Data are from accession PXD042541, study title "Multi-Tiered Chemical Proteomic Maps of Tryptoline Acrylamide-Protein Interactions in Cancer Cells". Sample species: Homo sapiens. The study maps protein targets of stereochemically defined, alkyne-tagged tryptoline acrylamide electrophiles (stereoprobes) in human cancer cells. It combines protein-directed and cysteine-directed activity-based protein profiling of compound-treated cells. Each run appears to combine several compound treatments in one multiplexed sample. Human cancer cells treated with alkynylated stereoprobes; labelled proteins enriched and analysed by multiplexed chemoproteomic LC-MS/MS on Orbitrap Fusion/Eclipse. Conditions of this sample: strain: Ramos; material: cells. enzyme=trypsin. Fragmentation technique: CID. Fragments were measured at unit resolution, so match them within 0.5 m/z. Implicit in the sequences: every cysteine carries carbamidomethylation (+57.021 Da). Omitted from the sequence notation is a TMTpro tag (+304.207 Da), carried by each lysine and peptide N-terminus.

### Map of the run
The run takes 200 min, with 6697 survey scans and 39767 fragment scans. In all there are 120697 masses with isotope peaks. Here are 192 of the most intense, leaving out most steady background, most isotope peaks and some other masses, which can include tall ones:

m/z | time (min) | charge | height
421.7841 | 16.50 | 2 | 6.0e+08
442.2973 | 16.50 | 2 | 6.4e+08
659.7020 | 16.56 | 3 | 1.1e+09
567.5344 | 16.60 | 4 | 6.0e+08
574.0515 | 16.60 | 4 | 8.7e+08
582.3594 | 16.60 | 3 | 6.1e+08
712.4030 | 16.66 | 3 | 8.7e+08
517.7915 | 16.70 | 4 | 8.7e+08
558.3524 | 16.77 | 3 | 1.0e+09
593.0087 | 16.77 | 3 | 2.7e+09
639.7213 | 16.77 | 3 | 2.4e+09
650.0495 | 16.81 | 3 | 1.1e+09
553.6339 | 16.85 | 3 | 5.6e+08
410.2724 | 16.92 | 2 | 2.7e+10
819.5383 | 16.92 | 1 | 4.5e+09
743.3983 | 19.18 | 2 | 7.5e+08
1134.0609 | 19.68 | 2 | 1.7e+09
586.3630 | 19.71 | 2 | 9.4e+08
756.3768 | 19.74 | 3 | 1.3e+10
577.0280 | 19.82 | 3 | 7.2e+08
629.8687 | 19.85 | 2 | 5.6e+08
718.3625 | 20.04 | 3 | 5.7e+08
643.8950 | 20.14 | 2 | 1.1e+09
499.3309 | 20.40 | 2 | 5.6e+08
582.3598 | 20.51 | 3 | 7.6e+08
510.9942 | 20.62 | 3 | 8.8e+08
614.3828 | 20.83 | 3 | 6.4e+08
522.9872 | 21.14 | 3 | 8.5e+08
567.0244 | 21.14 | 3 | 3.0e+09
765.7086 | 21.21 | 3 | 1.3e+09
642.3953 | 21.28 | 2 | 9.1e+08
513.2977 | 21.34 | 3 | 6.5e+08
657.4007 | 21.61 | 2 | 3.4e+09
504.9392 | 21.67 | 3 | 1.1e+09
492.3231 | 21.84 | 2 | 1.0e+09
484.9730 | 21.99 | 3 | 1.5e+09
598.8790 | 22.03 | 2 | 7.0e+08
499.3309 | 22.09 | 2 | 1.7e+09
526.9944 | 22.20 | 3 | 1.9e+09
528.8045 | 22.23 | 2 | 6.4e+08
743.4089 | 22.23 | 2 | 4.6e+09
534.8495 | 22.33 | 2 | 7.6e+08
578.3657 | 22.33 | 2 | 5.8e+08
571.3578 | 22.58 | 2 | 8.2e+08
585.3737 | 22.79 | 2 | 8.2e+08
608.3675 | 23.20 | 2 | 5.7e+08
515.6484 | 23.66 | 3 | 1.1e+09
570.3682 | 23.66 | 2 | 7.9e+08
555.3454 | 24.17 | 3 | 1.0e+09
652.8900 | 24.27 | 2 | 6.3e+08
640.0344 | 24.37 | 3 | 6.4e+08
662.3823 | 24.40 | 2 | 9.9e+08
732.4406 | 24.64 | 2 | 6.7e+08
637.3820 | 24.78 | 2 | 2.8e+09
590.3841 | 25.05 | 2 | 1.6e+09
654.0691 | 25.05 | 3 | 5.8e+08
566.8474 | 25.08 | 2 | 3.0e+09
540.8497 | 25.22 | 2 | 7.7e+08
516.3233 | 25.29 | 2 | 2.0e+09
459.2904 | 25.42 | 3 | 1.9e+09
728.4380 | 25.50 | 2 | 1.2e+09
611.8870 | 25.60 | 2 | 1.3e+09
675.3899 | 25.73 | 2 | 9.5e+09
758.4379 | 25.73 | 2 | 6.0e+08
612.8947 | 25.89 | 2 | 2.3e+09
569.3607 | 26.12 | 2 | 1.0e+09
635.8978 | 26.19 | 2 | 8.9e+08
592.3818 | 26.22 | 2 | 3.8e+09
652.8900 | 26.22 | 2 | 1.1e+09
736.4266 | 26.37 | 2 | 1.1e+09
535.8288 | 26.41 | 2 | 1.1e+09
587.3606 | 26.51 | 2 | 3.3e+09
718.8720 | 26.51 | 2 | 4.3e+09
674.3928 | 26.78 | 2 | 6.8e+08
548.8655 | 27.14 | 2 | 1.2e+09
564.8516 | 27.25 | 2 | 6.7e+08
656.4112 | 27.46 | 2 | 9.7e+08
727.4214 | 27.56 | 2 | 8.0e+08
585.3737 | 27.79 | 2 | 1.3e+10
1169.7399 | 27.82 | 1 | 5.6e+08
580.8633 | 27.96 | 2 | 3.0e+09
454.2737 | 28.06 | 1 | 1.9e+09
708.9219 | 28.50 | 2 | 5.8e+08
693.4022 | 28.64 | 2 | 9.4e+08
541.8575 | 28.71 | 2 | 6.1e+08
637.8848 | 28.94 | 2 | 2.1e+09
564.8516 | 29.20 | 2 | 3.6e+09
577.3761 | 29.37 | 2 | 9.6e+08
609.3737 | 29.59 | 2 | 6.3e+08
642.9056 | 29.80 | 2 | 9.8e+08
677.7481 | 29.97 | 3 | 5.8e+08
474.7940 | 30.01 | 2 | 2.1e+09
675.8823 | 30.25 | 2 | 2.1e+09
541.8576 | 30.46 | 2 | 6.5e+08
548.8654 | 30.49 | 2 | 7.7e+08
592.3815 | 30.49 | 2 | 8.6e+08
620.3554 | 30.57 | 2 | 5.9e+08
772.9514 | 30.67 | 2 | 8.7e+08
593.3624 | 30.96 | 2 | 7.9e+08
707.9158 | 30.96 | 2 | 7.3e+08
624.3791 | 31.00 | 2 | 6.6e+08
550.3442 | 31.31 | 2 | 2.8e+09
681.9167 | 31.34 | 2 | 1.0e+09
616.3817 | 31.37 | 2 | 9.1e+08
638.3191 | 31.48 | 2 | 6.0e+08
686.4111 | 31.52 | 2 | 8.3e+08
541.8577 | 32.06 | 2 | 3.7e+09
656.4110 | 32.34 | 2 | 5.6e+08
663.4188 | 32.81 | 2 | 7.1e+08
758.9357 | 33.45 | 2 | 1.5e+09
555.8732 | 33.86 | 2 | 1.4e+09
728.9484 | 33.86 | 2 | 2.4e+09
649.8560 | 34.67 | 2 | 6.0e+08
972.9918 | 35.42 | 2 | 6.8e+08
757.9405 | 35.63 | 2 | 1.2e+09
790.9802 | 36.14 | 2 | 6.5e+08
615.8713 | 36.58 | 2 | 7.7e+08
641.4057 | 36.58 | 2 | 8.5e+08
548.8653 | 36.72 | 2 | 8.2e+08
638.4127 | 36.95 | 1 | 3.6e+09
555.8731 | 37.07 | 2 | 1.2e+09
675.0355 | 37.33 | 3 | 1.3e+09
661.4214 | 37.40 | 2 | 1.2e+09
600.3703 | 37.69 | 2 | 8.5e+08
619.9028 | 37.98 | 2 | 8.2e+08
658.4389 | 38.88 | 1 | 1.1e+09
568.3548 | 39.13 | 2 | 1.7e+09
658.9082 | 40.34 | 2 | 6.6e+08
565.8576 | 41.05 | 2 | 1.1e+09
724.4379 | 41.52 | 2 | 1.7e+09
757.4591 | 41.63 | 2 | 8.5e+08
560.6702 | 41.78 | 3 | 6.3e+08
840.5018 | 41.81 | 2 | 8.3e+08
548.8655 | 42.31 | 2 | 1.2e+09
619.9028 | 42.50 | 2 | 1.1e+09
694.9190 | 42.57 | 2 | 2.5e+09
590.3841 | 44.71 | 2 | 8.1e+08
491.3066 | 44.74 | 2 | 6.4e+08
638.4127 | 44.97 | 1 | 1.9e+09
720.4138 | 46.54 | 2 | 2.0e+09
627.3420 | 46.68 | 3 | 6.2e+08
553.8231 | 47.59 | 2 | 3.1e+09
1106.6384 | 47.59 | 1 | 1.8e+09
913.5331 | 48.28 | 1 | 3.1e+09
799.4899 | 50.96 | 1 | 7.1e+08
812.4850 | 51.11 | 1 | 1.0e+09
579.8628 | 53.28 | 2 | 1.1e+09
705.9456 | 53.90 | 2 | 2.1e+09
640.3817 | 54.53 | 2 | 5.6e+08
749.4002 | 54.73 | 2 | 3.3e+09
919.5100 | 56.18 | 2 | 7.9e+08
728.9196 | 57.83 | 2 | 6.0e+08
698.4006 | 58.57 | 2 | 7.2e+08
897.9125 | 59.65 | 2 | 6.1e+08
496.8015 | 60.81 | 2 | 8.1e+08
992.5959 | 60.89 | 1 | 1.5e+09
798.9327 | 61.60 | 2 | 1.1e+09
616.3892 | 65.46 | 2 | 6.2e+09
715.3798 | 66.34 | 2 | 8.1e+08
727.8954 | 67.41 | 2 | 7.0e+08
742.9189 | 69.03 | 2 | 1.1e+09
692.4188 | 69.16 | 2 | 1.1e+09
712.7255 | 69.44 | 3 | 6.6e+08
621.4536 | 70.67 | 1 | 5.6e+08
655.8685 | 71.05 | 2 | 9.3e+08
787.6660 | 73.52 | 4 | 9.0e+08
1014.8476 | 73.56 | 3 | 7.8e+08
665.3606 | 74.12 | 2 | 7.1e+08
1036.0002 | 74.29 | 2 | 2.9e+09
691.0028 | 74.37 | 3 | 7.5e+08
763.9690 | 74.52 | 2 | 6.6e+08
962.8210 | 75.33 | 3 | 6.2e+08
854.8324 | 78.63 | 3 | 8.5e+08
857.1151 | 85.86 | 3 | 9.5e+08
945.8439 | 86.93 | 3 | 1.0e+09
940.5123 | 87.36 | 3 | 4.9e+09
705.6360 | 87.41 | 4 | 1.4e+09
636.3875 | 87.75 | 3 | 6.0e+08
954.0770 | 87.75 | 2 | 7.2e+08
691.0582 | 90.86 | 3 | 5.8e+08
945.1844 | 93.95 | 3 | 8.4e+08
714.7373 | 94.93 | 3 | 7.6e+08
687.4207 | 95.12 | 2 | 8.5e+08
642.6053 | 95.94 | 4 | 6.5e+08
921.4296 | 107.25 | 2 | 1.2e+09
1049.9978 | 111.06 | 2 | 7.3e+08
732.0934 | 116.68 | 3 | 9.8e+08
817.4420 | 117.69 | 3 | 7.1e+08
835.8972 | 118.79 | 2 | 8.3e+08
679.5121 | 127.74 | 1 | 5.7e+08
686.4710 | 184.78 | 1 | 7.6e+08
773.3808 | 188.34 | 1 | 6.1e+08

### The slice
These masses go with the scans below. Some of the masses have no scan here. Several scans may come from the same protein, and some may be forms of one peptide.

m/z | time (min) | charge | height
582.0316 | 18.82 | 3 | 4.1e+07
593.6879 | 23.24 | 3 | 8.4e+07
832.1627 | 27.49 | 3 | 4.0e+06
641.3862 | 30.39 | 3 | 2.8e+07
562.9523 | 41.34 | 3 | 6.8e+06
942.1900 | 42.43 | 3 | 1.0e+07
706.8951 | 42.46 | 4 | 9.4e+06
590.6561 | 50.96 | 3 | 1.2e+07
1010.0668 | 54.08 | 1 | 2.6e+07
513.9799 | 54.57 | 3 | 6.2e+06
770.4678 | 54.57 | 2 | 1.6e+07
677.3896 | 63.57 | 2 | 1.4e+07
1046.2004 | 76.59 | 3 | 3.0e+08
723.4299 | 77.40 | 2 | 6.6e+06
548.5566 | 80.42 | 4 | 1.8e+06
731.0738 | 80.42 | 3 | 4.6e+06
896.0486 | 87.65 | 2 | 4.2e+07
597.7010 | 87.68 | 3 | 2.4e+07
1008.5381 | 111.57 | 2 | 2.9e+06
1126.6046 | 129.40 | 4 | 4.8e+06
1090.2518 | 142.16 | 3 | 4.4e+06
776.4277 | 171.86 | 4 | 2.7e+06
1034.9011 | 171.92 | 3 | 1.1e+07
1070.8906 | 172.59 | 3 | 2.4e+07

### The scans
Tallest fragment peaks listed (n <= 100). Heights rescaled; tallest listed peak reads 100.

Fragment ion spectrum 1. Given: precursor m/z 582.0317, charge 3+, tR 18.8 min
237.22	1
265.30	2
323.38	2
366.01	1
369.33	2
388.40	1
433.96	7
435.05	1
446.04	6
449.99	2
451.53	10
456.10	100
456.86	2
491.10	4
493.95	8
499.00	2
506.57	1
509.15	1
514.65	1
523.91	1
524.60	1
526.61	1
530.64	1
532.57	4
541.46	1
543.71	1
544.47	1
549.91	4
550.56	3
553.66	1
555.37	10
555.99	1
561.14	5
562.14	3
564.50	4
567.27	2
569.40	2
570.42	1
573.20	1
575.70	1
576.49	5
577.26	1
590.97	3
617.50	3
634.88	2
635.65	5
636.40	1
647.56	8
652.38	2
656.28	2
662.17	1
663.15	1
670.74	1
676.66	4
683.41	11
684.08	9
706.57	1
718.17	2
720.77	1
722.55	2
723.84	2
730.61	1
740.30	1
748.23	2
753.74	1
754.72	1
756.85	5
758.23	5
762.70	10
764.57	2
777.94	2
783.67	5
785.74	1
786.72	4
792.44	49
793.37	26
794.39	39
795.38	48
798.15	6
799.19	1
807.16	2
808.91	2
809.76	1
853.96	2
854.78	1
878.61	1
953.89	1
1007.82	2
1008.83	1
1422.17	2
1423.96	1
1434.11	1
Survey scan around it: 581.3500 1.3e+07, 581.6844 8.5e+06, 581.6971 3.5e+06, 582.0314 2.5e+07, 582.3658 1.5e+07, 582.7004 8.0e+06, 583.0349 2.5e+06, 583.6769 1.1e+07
Ions assigned: b2++ = 433.96 | y1 = 451.53 | b3++ = 491.10 | b4++ = 555.37 | y2 = 564.50 | p-H2O+++ = 576.49 | b5++ = 590.97 | y3-H2O = 617.50 | y3 = 635.65 | b6++ = 647.56 | y4 = 764.57 | y6 = 1007.82 | y6 isotope = 1008.83
ID: KENEALK
How sure: very likely, 85%
Protein: TNFAIP3-interacting protein 1 (TNIP1, Q15025)

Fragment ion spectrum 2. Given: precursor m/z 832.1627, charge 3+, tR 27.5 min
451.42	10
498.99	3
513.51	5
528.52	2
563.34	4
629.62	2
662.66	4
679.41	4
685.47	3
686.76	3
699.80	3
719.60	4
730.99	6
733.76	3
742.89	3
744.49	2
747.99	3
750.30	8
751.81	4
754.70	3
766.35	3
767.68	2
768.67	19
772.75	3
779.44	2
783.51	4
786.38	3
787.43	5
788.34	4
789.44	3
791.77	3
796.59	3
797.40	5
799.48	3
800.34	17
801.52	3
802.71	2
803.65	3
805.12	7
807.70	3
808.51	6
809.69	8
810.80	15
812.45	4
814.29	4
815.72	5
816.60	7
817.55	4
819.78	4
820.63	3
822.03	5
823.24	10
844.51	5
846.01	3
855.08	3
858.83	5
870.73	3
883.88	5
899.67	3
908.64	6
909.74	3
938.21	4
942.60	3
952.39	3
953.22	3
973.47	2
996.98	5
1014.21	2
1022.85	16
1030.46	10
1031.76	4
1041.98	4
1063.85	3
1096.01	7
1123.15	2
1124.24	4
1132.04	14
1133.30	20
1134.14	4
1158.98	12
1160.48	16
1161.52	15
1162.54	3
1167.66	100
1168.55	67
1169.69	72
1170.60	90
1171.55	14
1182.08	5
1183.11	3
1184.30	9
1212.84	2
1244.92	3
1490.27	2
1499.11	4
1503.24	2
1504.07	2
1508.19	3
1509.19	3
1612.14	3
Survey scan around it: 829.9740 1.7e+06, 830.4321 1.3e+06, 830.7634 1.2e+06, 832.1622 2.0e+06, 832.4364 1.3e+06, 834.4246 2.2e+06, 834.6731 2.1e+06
Ions assigned: y1 = 451.42 | b3 = 679.41 | b4 = 808.51 | y7++ = 908.64 | b9++ = 1022.85 | y9++ = 1030.46
ID: MNEEKEELKK
How sure: very likely, 90%
Protein: TNFAIP3-interacting protein 1 (TNIP1, Q15025)

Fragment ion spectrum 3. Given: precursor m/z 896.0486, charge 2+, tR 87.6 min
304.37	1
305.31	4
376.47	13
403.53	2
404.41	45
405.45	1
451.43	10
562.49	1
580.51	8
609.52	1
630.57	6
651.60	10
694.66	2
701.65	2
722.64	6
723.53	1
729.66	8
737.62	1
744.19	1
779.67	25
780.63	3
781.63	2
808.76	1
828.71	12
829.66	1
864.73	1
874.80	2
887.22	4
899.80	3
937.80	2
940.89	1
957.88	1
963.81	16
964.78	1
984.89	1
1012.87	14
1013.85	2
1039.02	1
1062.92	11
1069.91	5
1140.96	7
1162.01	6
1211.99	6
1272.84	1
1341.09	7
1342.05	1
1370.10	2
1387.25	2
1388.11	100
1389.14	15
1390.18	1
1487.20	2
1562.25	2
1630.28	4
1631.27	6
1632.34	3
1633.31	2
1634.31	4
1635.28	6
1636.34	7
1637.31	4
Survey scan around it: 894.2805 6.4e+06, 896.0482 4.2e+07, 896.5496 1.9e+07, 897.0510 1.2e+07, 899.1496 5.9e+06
Ions assigned: a1 = 376.47 | b1 = 404.41 | b1 isotope = 405.45 | y1 = 451.43 | y2 = 580.51 | b3 = 630.57 | y3 = 651.60 | y11++ = 694.66 | y4 = 722.64 | y4 isotope = 723.53 | b4 = 729.66 | y5 = 779.67 | y5 isotope = 780.63 | b5 = 828.71 | b5 isotope = 829.66 | p-H2O++ = 887.22 | b6 = 899.80 | y7 = 963.81 | y7 isotope = 964.78 | b7 = 1012.87 | b7 isotope = 1013.85 | y8 = 1062.92 | b8 = 1069.91 | b9 = 1140.96 | y9 = 1162.01 | b10 = 1211.99 | b11 = 1341.09 | b11 isotope = 1342.05 | y11-H2O = 1370.10 | y11 = 1388.11 | y11 isotope = 1389.14
ID: VPEVVALGAAEK
How sure: near certain, 99%
Protein: TNFAIP3-interacting protein 1 (TNIP1, Q15025)

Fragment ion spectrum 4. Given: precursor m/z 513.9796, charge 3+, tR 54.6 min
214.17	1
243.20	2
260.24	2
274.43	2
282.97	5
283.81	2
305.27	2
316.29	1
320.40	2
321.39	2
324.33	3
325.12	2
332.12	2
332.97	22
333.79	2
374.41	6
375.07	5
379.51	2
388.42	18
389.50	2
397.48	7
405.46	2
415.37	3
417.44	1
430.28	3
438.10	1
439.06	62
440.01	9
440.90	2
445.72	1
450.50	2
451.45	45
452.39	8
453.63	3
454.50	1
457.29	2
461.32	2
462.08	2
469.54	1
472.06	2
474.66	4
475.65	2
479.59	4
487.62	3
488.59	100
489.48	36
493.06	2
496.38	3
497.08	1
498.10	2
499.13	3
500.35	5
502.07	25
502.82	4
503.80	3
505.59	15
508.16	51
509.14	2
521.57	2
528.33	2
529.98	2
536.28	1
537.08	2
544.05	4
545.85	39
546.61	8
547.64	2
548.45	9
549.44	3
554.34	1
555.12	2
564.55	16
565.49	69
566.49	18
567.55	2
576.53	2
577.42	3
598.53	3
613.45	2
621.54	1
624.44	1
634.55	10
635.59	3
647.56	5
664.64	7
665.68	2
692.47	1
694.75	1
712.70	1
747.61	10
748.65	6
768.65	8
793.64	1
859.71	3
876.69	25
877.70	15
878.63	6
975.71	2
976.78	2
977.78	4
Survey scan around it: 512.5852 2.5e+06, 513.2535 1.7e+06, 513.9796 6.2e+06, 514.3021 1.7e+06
Ions assigned: y3++ = 332.97 | b4++ = 374.41 | y4-H2O++ = 388.42 | y4++ = 397.48 | b5++ = 439.06 | y1 = 451.45 | y1 isotope = 452.39 | b6++ = 488.59 | p-H2O+++ = 508.16 | y2-NH3 = 548.45 | y2-NH3 isotope = 549.44 | y2 = 565.49 | y2 isotope = 566.49 | b3 = 634.55 | b3 isotope = 635.59 | y3-NH3 = 647.56 | y3 = 664.64 | y3 isotope = 665.68 | b4 = 747.61 | b4 isotope = 748.65 | b5 = 876.69 | b5 isotope = 877.70 | b6 = 975.71
ID: SELLEVNK
How sure: very likely, 95%
Protein: TNFAIP3-interacting protein 1 (TNIP1, Q15025)

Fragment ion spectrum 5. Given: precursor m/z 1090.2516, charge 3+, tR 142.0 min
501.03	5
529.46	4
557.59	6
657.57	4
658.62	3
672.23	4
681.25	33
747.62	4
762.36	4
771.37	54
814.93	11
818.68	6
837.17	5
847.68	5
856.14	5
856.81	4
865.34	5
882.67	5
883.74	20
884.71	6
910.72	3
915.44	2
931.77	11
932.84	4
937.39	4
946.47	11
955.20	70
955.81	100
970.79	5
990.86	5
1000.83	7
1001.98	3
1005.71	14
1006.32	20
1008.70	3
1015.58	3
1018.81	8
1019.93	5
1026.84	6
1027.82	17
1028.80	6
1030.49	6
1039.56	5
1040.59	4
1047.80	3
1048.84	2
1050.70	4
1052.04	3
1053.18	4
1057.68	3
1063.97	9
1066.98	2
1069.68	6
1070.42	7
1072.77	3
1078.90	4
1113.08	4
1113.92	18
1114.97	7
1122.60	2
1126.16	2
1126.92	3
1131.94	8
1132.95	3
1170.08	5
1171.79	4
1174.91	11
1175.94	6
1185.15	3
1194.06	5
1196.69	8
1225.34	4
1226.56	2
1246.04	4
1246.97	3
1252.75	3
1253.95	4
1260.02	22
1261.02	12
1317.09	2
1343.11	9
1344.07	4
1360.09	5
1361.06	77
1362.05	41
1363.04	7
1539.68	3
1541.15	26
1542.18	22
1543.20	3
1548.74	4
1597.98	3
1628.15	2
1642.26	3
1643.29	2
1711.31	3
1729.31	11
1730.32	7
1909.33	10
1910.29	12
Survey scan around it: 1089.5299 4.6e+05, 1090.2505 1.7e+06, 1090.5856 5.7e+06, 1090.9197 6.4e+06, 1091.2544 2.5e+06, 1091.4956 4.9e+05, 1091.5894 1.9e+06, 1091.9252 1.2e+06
Ions assigned: b10++ = 681.25 | b4 = 747.62 | y16++ = 771.37 | b5 = 818.68 | y9 = 883.74 | y9 isotope = 884.71 | b6 = 931.77 | b6 isotope = 932.84 | y20-H2O++ = 946.47 | y20++ = 955.20 | y10 = 970.79 | a7 = 990.86 | b7-H2O = 1000.83 | b7-H2O isotope = 1001.98 | y21++ = 1005.71 | b7 = 1018.81 | b7 isotope = 1019.93 | y11 = 1027.82 | y11 isotope = 1028.80 | b8-H2O = 1113.92 | b8-H2O isotope = 1114.97 | b8 = 1131.94 | b8 isotope = 1132.95 | y12 = 1174.91 | y12 isotope = 1175.94 | y13 = 1246.04 | y13 isotope = 1246.97 | b9 = 1260.02 | b9 isotope = 1261.02 | b10-H2O = 1343.11 | b10 = 1361.06 | b10 isotope = 1362.05 | y16 = 1541.15 | y16 isotope = 1542.18 | y17 = 1628.15 | b13 = 1642.26 | b13 isotope = 1643.29 | b14 = 1729.31 | b14 isotope = 1730.32 | y20 = 1909.33 | y20 isotope = 1910.29
ID: ALEEALSIQTPPSSPPTAFGSPEGAGALLR
How sure: near certain, 99%
Protein: TNFAIP3-interacting protein 1 (TNIP1, Q15025)

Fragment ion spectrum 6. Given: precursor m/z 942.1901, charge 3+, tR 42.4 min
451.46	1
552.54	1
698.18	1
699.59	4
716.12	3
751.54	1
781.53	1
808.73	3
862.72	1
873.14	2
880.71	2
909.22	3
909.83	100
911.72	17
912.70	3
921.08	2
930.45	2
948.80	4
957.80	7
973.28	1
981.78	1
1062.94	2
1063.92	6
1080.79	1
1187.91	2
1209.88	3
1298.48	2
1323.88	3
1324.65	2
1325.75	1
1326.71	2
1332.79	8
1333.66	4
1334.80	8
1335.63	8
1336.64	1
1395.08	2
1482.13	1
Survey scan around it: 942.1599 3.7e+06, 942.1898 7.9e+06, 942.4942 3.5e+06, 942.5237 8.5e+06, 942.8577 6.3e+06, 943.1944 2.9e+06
Ions assigned: y2 = 552.54 | y3 = 699.59 | y7++ = 716.12 | y9++ = 808.73 | b6 = 880.71 | y5 = 911.72 | y5 isotope = 912.70 | b13-H2O++ = 948.80 | b13++ = 957.80 | b15++ = 1063.92 | b8 = 1080.79 | b17++ = 1187.91 | b9 = 1209.88 | b10 = 1323.88
ID: SSQSSVTVENASKPDFTK
How sure: near certain, 99%
Protein: Zinc finger protein 280C (ZNF280C, Q8ND82)

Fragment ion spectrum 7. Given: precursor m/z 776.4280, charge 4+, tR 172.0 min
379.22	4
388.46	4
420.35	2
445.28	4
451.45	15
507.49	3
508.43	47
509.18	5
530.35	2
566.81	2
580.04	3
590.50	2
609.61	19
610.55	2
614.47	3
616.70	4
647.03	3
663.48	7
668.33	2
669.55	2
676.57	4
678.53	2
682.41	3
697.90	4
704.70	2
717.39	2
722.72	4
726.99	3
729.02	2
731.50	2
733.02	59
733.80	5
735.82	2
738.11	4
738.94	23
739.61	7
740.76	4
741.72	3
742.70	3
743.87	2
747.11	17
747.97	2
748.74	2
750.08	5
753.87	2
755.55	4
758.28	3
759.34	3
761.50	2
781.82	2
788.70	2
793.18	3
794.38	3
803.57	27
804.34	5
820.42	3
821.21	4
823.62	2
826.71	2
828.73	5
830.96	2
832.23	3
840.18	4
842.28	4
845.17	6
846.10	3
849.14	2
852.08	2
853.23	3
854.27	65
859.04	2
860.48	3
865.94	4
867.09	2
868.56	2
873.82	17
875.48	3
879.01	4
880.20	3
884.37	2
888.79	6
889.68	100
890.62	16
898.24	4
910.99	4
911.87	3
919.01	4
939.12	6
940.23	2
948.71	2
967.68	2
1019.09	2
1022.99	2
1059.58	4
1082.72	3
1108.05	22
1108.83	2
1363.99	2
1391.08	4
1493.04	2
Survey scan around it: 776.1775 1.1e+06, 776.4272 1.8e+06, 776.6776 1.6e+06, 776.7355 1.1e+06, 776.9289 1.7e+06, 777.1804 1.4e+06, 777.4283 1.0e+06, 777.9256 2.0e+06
Ions assigned: y1 = 451.45 | y2 = 508.43 | y3 = 609.61 | y3 isotope = 610.55 | b3 = 663.48 | y4 = 722.72 | b5 = 889.68 | b5 isotope = 890.62 | y19++ = 1108.05
ID: DNELLPPPSPSLGSFDPLAELTGK
How sure: very likely, 90%
Protein: TNFAIP3-interacting protein 1 (TNIP1, Q15025)

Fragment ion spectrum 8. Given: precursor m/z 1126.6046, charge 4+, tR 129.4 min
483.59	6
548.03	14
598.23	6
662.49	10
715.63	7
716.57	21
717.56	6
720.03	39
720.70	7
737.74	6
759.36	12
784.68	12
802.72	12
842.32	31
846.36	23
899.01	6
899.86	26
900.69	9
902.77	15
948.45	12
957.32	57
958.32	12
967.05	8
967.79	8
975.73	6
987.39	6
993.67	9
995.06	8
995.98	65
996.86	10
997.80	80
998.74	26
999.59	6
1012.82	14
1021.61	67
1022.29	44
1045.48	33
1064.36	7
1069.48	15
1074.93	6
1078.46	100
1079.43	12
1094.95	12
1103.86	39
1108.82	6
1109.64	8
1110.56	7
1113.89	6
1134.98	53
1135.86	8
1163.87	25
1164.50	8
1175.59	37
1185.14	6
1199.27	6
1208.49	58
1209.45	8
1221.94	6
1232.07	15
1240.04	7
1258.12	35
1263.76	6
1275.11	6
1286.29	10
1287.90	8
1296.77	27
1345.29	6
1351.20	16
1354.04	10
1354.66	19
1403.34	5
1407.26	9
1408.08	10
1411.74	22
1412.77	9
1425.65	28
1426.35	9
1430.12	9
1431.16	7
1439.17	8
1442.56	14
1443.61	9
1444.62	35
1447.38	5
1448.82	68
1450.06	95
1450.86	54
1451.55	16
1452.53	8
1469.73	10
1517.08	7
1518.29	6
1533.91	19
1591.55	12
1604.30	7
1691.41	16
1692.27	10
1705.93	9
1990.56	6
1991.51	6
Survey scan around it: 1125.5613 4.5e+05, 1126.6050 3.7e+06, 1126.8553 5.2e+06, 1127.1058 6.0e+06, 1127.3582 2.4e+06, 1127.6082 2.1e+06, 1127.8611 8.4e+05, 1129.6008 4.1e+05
Ions assigned: b3++ = 483.59 | b4++ = 548.03 | b6++ = 662.49 | y10++ = 715.63 | y6 = 716.57 | y6 isotope = 717.56 | b7++ = 720.03 | b1 = 737.74 | b8++ = 784.68 | y12++ = 802.72 | b9++ = 842.32 | b11++ = 957.32 | y15++ = 967.05 | y16++ = 995.98 | y9 = 997.80 | y9 isotope = 998.74 | b12++ = 1021.61 | y17++ = 1045.48 | b13++ = 1078.46 | y27+++ = 1103.86 | y18-H2O++ = 1109.64 | b14++ = 1134.98 | y19++ = 1175.59 | b15++ = 1208.49 | y20++ = 1232.07 | b16++ = 1258.12 | b17++ = 1286.29 | y22++ = 1354.04 | b19++ = 1407.26 | y23++ or y10-H2O = 1411.74 | y10 = 1430.12 | y10 isotope = 1431.16 | y11 = 1517.08
ID: KVEETQDEDDDELIFVGEISSSKPAISNILNR
How sure: near certain, 99%
Protein: Zinc finger protein 280C (ZNF280C, Q8ND82)

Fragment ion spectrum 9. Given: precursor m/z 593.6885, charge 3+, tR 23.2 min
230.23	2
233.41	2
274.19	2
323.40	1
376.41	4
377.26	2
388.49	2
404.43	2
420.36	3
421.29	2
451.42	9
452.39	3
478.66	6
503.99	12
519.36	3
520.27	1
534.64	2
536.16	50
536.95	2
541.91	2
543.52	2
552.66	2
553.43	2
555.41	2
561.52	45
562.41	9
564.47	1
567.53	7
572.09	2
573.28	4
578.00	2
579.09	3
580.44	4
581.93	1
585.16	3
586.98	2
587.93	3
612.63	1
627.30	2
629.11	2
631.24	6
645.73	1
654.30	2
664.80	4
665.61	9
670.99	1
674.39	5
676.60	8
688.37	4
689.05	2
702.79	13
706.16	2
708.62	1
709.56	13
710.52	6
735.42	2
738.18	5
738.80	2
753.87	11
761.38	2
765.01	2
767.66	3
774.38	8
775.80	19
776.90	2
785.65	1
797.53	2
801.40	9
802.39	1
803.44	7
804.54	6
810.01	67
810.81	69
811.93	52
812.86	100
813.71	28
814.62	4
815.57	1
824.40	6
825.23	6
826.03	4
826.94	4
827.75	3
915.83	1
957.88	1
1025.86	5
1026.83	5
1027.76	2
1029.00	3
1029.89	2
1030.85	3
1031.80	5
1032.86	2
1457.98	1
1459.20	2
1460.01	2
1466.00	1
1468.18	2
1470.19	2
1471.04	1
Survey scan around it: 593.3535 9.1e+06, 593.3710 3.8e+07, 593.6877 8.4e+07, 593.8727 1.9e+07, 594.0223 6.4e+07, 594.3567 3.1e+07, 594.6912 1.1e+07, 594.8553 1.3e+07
Ions assigned: b1 = 376.41 | b1 isotope = 377.26 | y1 = 451.42 | y1 isotope = 452.39 | b4++ = 536.16 | y2 = 580.44 | p-H2O+++ = 587.93 | y6++ = 702.79 | y3 = 709.56 | y3 isotope = 710.52 | y4 = 824.40
ID: AFKDEEK
How sure: very likely, 90%
Protein: TNFAIP3-interacting protein 1 (TNIP1, Q15025)

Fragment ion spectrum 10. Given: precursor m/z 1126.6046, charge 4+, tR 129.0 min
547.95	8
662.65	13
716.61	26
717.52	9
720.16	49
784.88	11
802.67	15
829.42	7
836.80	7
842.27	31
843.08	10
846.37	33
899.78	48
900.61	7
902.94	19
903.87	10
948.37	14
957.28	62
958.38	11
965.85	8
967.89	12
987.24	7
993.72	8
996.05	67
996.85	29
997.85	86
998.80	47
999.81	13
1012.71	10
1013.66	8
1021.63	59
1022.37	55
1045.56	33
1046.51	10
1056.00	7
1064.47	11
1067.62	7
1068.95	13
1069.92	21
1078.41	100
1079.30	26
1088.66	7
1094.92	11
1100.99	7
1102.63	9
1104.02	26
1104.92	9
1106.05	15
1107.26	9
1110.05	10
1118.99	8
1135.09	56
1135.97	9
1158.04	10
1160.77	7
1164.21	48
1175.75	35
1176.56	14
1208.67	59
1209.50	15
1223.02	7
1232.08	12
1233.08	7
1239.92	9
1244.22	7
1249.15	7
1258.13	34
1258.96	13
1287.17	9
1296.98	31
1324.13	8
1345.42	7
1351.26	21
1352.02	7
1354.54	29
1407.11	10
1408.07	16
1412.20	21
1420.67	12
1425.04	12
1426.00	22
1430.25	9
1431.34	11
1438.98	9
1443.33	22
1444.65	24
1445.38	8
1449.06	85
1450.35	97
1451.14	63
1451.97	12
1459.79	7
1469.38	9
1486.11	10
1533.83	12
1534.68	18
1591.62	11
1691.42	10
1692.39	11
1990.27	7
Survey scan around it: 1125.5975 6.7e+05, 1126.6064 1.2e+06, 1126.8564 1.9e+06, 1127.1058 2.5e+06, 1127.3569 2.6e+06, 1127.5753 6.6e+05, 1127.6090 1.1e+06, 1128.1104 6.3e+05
Same precursor as scan 8 and at about the same time. Shared peaks include that scan's b16++, b19++, y6, y9, y12++, y16++, y17++ and y20++.
Ions assigned: b4++ = 547.95 | b6++ = 662.65 | y6 = 716.61 | y6 isotope = 717.52 | b7++ = 720.16 | y12++ = 802.67 | y7 = 829.42 | b2 = 836.80 | b9++ = 842.27 | b10++ = 899.78 | y22+++ or y14++ = 902.94 | b11++ = 957.28 | y16++ = 996.05 | y9 = 997.85 | y9 isotope = 998.80 | b12++ = 1021.63 | y17++ = 1045.56 | b13++ = 1078.41 | y18++ = 1118.99 | y20++ = 1232.08 | b16++ = 1258.13 | b19++ = 1407.11 | b7 = 1438.98 | y24-H2O++ = 1459.79 | y16 = 1990.27
ID: KVEETQDEDDDELIFVGEISSSKPAISNILNR
How sure: near certain, 99%
Protein: Zinc finger protein 280C (ZNF280C, Q8ND82)

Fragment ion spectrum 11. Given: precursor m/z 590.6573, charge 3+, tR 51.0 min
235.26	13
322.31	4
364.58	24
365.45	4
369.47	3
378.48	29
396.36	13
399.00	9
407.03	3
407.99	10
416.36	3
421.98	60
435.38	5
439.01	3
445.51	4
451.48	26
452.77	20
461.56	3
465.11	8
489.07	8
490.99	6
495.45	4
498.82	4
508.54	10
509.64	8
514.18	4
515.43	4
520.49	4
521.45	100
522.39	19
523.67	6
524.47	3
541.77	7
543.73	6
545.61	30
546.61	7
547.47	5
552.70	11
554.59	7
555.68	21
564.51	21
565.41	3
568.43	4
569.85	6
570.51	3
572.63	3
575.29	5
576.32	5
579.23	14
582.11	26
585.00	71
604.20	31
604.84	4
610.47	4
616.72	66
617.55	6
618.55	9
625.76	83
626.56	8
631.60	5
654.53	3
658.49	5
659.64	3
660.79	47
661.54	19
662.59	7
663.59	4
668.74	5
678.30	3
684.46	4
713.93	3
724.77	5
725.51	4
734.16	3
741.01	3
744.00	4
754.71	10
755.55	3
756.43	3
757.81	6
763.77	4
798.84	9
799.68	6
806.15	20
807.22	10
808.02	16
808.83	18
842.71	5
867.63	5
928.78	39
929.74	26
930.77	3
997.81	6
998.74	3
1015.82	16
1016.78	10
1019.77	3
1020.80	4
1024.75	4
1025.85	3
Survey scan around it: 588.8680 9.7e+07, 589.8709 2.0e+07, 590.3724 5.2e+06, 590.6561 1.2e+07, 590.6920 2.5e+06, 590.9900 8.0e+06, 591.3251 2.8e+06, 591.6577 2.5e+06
Ions assigned: y2 = 322.31 | b4++ = 378.48 | y7++ = 416.36 | b5++ = 421.98 | y3 = 435.38 | y8++ = 465.11 | y9++ = 508.54 | b2 = 521.45 | b2 isotope = 522.39 | b8++ = 555.68 | y4 = 564.51 | y4 isotope = 565.41 | p-H2O+++ = 585.00 | b9++ = 604.20 | y11-H2O++ = 616.72 | b3 = 618.55 | y11++ = 625.76 | y5 = 661.54 | y5 isotope = 662.59 | b12++ = 798.84 | y8 = 928.78 | y8 isotope = 929.74 | y9 = 1015.82 | y9 isotope = 1016.78
ID: SEPHSPGIPEIFR
How sure: near certain, 99%
Protein: Zinc finger protein 280C (ZNF280C, Q8ND82)

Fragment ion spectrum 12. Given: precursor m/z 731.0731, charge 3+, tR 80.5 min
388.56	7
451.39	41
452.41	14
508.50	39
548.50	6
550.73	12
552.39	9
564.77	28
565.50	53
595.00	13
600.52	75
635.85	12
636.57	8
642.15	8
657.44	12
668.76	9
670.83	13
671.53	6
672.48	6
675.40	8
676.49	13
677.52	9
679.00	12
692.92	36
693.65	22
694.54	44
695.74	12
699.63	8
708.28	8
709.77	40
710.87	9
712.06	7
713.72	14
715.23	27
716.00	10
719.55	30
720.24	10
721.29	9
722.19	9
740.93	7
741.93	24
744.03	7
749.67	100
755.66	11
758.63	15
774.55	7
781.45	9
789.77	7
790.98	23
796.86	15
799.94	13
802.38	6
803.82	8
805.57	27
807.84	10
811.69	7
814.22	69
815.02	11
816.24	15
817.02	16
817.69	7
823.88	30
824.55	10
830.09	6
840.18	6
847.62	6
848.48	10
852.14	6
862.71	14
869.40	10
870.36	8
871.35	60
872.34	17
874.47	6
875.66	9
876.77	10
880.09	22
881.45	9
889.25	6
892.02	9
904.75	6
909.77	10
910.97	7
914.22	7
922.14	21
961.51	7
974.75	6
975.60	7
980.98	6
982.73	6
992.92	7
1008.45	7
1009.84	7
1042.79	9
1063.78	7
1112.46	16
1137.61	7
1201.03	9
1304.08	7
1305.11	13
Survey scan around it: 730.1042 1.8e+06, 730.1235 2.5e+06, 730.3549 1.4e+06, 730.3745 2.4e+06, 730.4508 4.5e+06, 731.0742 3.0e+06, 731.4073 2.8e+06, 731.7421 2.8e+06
Ions assigned: y1 = 451.39 | y1 isotope = 452.41 | b6++ = 508.50 | y2-NH3 = 548.50 | b7++ = 564.77 | y2 = 565.50 | b8++ = 600.52 | b9++ = 635.85 | y3-H2O = 676.49 | b10++ = 692.92 | y3 = 694.54 | y3 isotope = 695.74 | y10++ = 709.77 | b11++ = 749.67 | b12++ = 814.22 | b13++ = 871.35 | y13++ = 875.66 | y6-H2O = 974.75 | y6-NH3 = 975.60 | y7 = 1063.78
ID: HMEALEIAANLENK
How sure: near certain, 99%
Protein: Uncharacterized protein C8orf76 (C8orf76, Q96K31) (or a close relative)

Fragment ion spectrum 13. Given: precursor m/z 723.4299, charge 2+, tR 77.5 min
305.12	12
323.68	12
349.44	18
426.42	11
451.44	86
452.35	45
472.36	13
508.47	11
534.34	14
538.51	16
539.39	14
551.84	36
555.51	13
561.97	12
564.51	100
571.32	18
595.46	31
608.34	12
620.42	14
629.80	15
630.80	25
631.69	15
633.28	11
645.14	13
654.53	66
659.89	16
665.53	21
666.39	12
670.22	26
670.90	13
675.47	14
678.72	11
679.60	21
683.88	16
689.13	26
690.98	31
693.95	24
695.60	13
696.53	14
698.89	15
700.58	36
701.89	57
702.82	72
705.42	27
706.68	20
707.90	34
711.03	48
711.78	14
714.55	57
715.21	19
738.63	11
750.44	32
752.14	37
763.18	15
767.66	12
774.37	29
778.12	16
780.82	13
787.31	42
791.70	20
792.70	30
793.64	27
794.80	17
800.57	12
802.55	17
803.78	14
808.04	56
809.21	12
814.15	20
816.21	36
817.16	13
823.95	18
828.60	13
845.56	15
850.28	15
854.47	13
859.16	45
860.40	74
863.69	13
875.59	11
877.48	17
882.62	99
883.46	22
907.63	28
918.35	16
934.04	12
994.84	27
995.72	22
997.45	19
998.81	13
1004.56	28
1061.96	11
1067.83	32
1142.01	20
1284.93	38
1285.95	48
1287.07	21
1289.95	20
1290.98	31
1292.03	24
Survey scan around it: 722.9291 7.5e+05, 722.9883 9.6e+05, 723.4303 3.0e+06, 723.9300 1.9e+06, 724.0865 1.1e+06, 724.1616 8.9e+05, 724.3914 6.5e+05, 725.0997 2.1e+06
Ions assigned: y1 = 451.44 | b2 = 539.39 | y2 = 564.51 | b3 = 654.53 | y3 = 679.60 | p-H2O++ = 714.55 | y4 = 792.70 | b5 = 882.62 | b5 isotope = 883.46 | y5 = 907.63
ID: FSDLDLK
How sure: near certain, 99%
Protein: Thiosulfate sulfurtransferase/rhodanese-like domain-containing protein 2 (TSTD2, Q5T7W7)

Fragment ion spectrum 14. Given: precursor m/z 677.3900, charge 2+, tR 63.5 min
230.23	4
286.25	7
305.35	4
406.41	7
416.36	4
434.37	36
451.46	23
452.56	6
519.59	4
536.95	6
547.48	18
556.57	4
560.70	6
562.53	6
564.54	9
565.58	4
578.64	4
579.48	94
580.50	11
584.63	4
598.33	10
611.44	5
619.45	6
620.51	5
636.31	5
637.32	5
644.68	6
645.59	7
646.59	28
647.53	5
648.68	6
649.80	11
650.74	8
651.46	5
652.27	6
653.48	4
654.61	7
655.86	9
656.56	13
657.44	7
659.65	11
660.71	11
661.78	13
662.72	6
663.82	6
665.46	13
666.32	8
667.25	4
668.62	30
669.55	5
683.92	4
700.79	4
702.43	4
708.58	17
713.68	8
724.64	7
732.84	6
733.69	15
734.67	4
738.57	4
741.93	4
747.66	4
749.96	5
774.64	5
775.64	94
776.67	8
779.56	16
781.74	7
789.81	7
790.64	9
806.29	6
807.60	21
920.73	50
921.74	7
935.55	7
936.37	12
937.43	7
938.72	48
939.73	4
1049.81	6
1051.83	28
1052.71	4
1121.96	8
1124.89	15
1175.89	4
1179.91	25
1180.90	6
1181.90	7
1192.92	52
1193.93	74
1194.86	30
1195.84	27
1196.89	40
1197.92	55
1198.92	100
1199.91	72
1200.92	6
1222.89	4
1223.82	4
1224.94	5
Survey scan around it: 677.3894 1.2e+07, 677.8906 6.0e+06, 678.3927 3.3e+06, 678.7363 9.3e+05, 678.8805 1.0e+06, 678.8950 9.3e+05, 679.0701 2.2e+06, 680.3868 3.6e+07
Ions assigned: a1 = 406.41 | y3 = 416.36 | b1 = 434.37 | a2 = 519.59 | b2 = 547.48 | y4-NH3 = 562.53 | y4 = 579.48 | y4 isotope = 580.50 | b3 = 646.59 | b3 isotope = 647.53 | p-H2O++ = 668.62 | y5 = 708.58 | a4 = 747.66 | b4 = 775.64 | b4 isotope = 776.67 | y6-NH3 = 790.64 | y6 = 807.60 | y7 = 920.73 | y7 isotope = 921.74 | b5 = 938.72 | b5 isotope = 939.73 | b6 = 1051.83 | b6 isotope = 1052.71 | b7 = 1179.91 | b7 isotope = 1180.90
ID: ELVEYLQR
How sure: near certain, 99%
Protein: FAST kinase domain-containing protein 3, mitochondrial (FASTKD3, Q14CZ7)

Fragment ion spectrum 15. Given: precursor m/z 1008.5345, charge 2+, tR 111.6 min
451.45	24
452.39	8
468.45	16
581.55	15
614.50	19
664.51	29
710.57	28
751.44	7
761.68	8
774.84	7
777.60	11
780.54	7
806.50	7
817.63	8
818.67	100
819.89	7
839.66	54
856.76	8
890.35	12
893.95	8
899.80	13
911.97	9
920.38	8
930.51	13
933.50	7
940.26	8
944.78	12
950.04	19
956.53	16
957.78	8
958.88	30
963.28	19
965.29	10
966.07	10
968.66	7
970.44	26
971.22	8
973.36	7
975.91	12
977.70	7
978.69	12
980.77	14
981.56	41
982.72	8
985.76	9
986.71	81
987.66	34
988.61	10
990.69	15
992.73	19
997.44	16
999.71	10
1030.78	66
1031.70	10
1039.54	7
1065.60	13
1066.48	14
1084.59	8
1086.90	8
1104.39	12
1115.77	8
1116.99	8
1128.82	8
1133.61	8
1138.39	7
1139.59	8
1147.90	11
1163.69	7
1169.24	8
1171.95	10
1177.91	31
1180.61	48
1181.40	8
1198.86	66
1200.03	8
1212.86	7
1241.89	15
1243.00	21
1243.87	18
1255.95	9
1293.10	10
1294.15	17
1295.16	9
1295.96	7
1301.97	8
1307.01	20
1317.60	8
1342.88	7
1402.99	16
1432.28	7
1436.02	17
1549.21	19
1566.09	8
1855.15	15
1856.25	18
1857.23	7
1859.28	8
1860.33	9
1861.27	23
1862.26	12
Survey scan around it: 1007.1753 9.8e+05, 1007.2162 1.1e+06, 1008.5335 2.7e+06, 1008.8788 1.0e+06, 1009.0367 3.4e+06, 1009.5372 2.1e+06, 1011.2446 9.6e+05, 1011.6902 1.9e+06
Ions assigned: y1 = 451.45 | y1 isotope = 452.39 | b1 = 468.45 | b2 = 581.55 | y2 = 614.50 | b3 = 710.57 | y3 = 761.68 | y4 = 818.67 | b4 = 839.66 | b5-H2O = 968.66 | b5 = 986.71 | b5 isotope = 987.66 | p-H2O++ = 999.71 | y6 = 1030.78 | y6 isotope = 1031.70 | y7 = 1177.91 | b7 = 1198.86 | b7 isotope = 1200.03 | b8 = 1255.95 | y8 = 1307.01 | b9 = 1402.99 | y9 = 1436.02 | y10 = 1549.21 | b10 = 1566.09
ID: YLEEFPDGFYK
How sure: near certain, 99%
Protein: Thiosulfate sulfurtransferase/rhodanese-like domain-containing protein 2 (TSTD2, Q5T7W7)

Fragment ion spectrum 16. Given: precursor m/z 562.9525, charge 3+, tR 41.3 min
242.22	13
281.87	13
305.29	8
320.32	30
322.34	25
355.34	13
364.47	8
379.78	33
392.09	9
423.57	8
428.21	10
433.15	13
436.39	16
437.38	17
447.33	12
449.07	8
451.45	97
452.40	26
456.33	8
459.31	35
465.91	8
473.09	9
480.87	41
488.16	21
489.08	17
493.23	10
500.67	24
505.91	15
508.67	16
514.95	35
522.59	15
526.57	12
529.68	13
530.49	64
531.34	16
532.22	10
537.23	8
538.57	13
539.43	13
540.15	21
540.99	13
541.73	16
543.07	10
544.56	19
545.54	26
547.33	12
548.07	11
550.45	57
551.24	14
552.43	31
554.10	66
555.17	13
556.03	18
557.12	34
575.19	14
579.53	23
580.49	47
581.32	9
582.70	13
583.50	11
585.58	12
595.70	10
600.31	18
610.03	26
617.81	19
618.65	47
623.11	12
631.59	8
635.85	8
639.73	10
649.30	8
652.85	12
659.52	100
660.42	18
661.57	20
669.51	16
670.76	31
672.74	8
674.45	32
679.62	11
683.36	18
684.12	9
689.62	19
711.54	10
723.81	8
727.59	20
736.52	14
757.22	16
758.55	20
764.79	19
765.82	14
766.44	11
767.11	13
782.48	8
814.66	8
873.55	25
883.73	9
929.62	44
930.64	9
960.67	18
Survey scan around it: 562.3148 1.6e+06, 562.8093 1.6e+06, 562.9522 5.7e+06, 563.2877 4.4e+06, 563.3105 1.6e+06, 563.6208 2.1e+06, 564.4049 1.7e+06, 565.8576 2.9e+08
Ions assigned: y2-NH3 = 305.29 | y2 = 322.34 | y6++ = 379.78 | y7++ = 437.38 | a2 = 451.45 | b6-H2O++ = 456.33 | y3 = 459.31 | y8++ = 480.87 | b7++ = 514.95 | y4 = 530.49 | y4 isotope = 531.34 | a3 = 552.43 | p-H2O+++ = 557.12 | b8++ = 579.53 | b3 = 580.49 | b3 isotope = 581.32 | y5 = 659.52 | y5 isotope = 660.42 | b10-H2O++ = 674.45 | b4 = 727.59 | b11++ = 757.22 | y6 = 758.55 | b5 = 814.66 | y7 = 873.55 | b6 = 929.62 | b6 isotope = 930.64 | y8 = 960.67
ID: SSTFSDVEAHFR
How sure: near certain, 99%
Protein: Zinc finger protein 280C (ZNF280C, Q8ND82)

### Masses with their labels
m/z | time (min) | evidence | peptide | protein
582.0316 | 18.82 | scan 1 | KENEALK | TNIP1
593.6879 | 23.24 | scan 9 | AFKDEEK | TNIP1
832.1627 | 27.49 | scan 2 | MNEEKEELKK | TNIP1
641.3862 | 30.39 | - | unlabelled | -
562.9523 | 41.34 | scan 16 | SSTFSDVEAHFR | ZNF280C
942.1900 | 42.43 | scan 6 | SSQSSVTVENASKPDFTK | ZNF280C
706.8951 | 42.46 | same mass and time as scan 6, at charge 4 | SSQSSVTVENASKPDFTK | ZNF280C
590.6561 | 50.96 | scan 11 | SEPHSPGIPEIFR | ZNF280C
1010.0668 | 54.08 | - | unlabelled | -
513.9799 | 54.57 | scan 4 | SELLEVNK | TNIP1
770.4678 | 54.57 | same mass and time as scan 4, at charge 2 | SELLEVNK | TNIP1
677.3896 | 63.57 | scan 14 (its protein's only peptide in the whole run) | ELVEYLQR | FASTKD3 (rests on one peptide)
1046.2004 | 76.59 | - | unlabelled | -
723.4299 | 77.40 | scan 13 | FSDLDLK | TSTD2
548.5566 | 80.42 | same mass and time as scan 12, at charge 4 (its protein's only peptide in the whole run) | HMEALEIAANLENK | C8orf76 (or a close relative) (rests on one peptide)
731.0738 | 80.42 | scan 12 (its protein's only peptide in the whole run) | HMEALEIAANLENK | C8orf76 (or a close relative) (rests on one peptide)
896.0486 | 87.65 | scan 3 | VPEVVALGAAEK | TNIP1
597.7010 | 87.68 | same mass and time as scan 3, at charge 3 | VPEVVALGAAEK | TNIP1
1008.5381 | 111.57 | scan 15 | YLEEFPDGFYK | TSTD2
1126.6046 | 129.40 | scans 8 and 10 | KVEETQDEDDDELIFVGEISSSKPAISNILNR | ZNF280C
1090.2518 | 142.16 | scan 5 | ALEEALSIQTPPSSPPTAFGSPEGAGALLR | TNIP1
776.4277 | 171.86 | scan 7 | DNELLPPPSPSLGSFDPLAELTGK | TNIP1
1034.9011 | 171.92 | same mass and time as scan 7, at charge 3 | DNELLPPPSPSLGSFDPLAELTGK | TNIP1
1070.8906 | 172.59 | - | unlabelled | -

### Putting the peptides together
- Scans 1, 2, 3, 4, 5, 7 and 9: 7 peptides of TNFAIP3-interacting protein 1 (TNIP1, Q15025). These scans cover residues 69-92, 217-223, 290-301, 311-318, 422-451, 483-492 and 510-516 of its 636 residues.
- Scans 6, 8, 10, 11 and 16: 4 peptides of Zinc finger protein 280C (ZNF280C, Q8ND82). These scans cover residues 33-64, 76-88, 114-131 and 422-433 of its 737 residues.
- Scans 13 and 15: 2 peptides of Thiosulfate sulfurtransferase/rhodanese-like domain-containing protein 2 (TSTD2, Q5T7W7). These scans cover residues 20-26 and 387-397 of its 516 residues.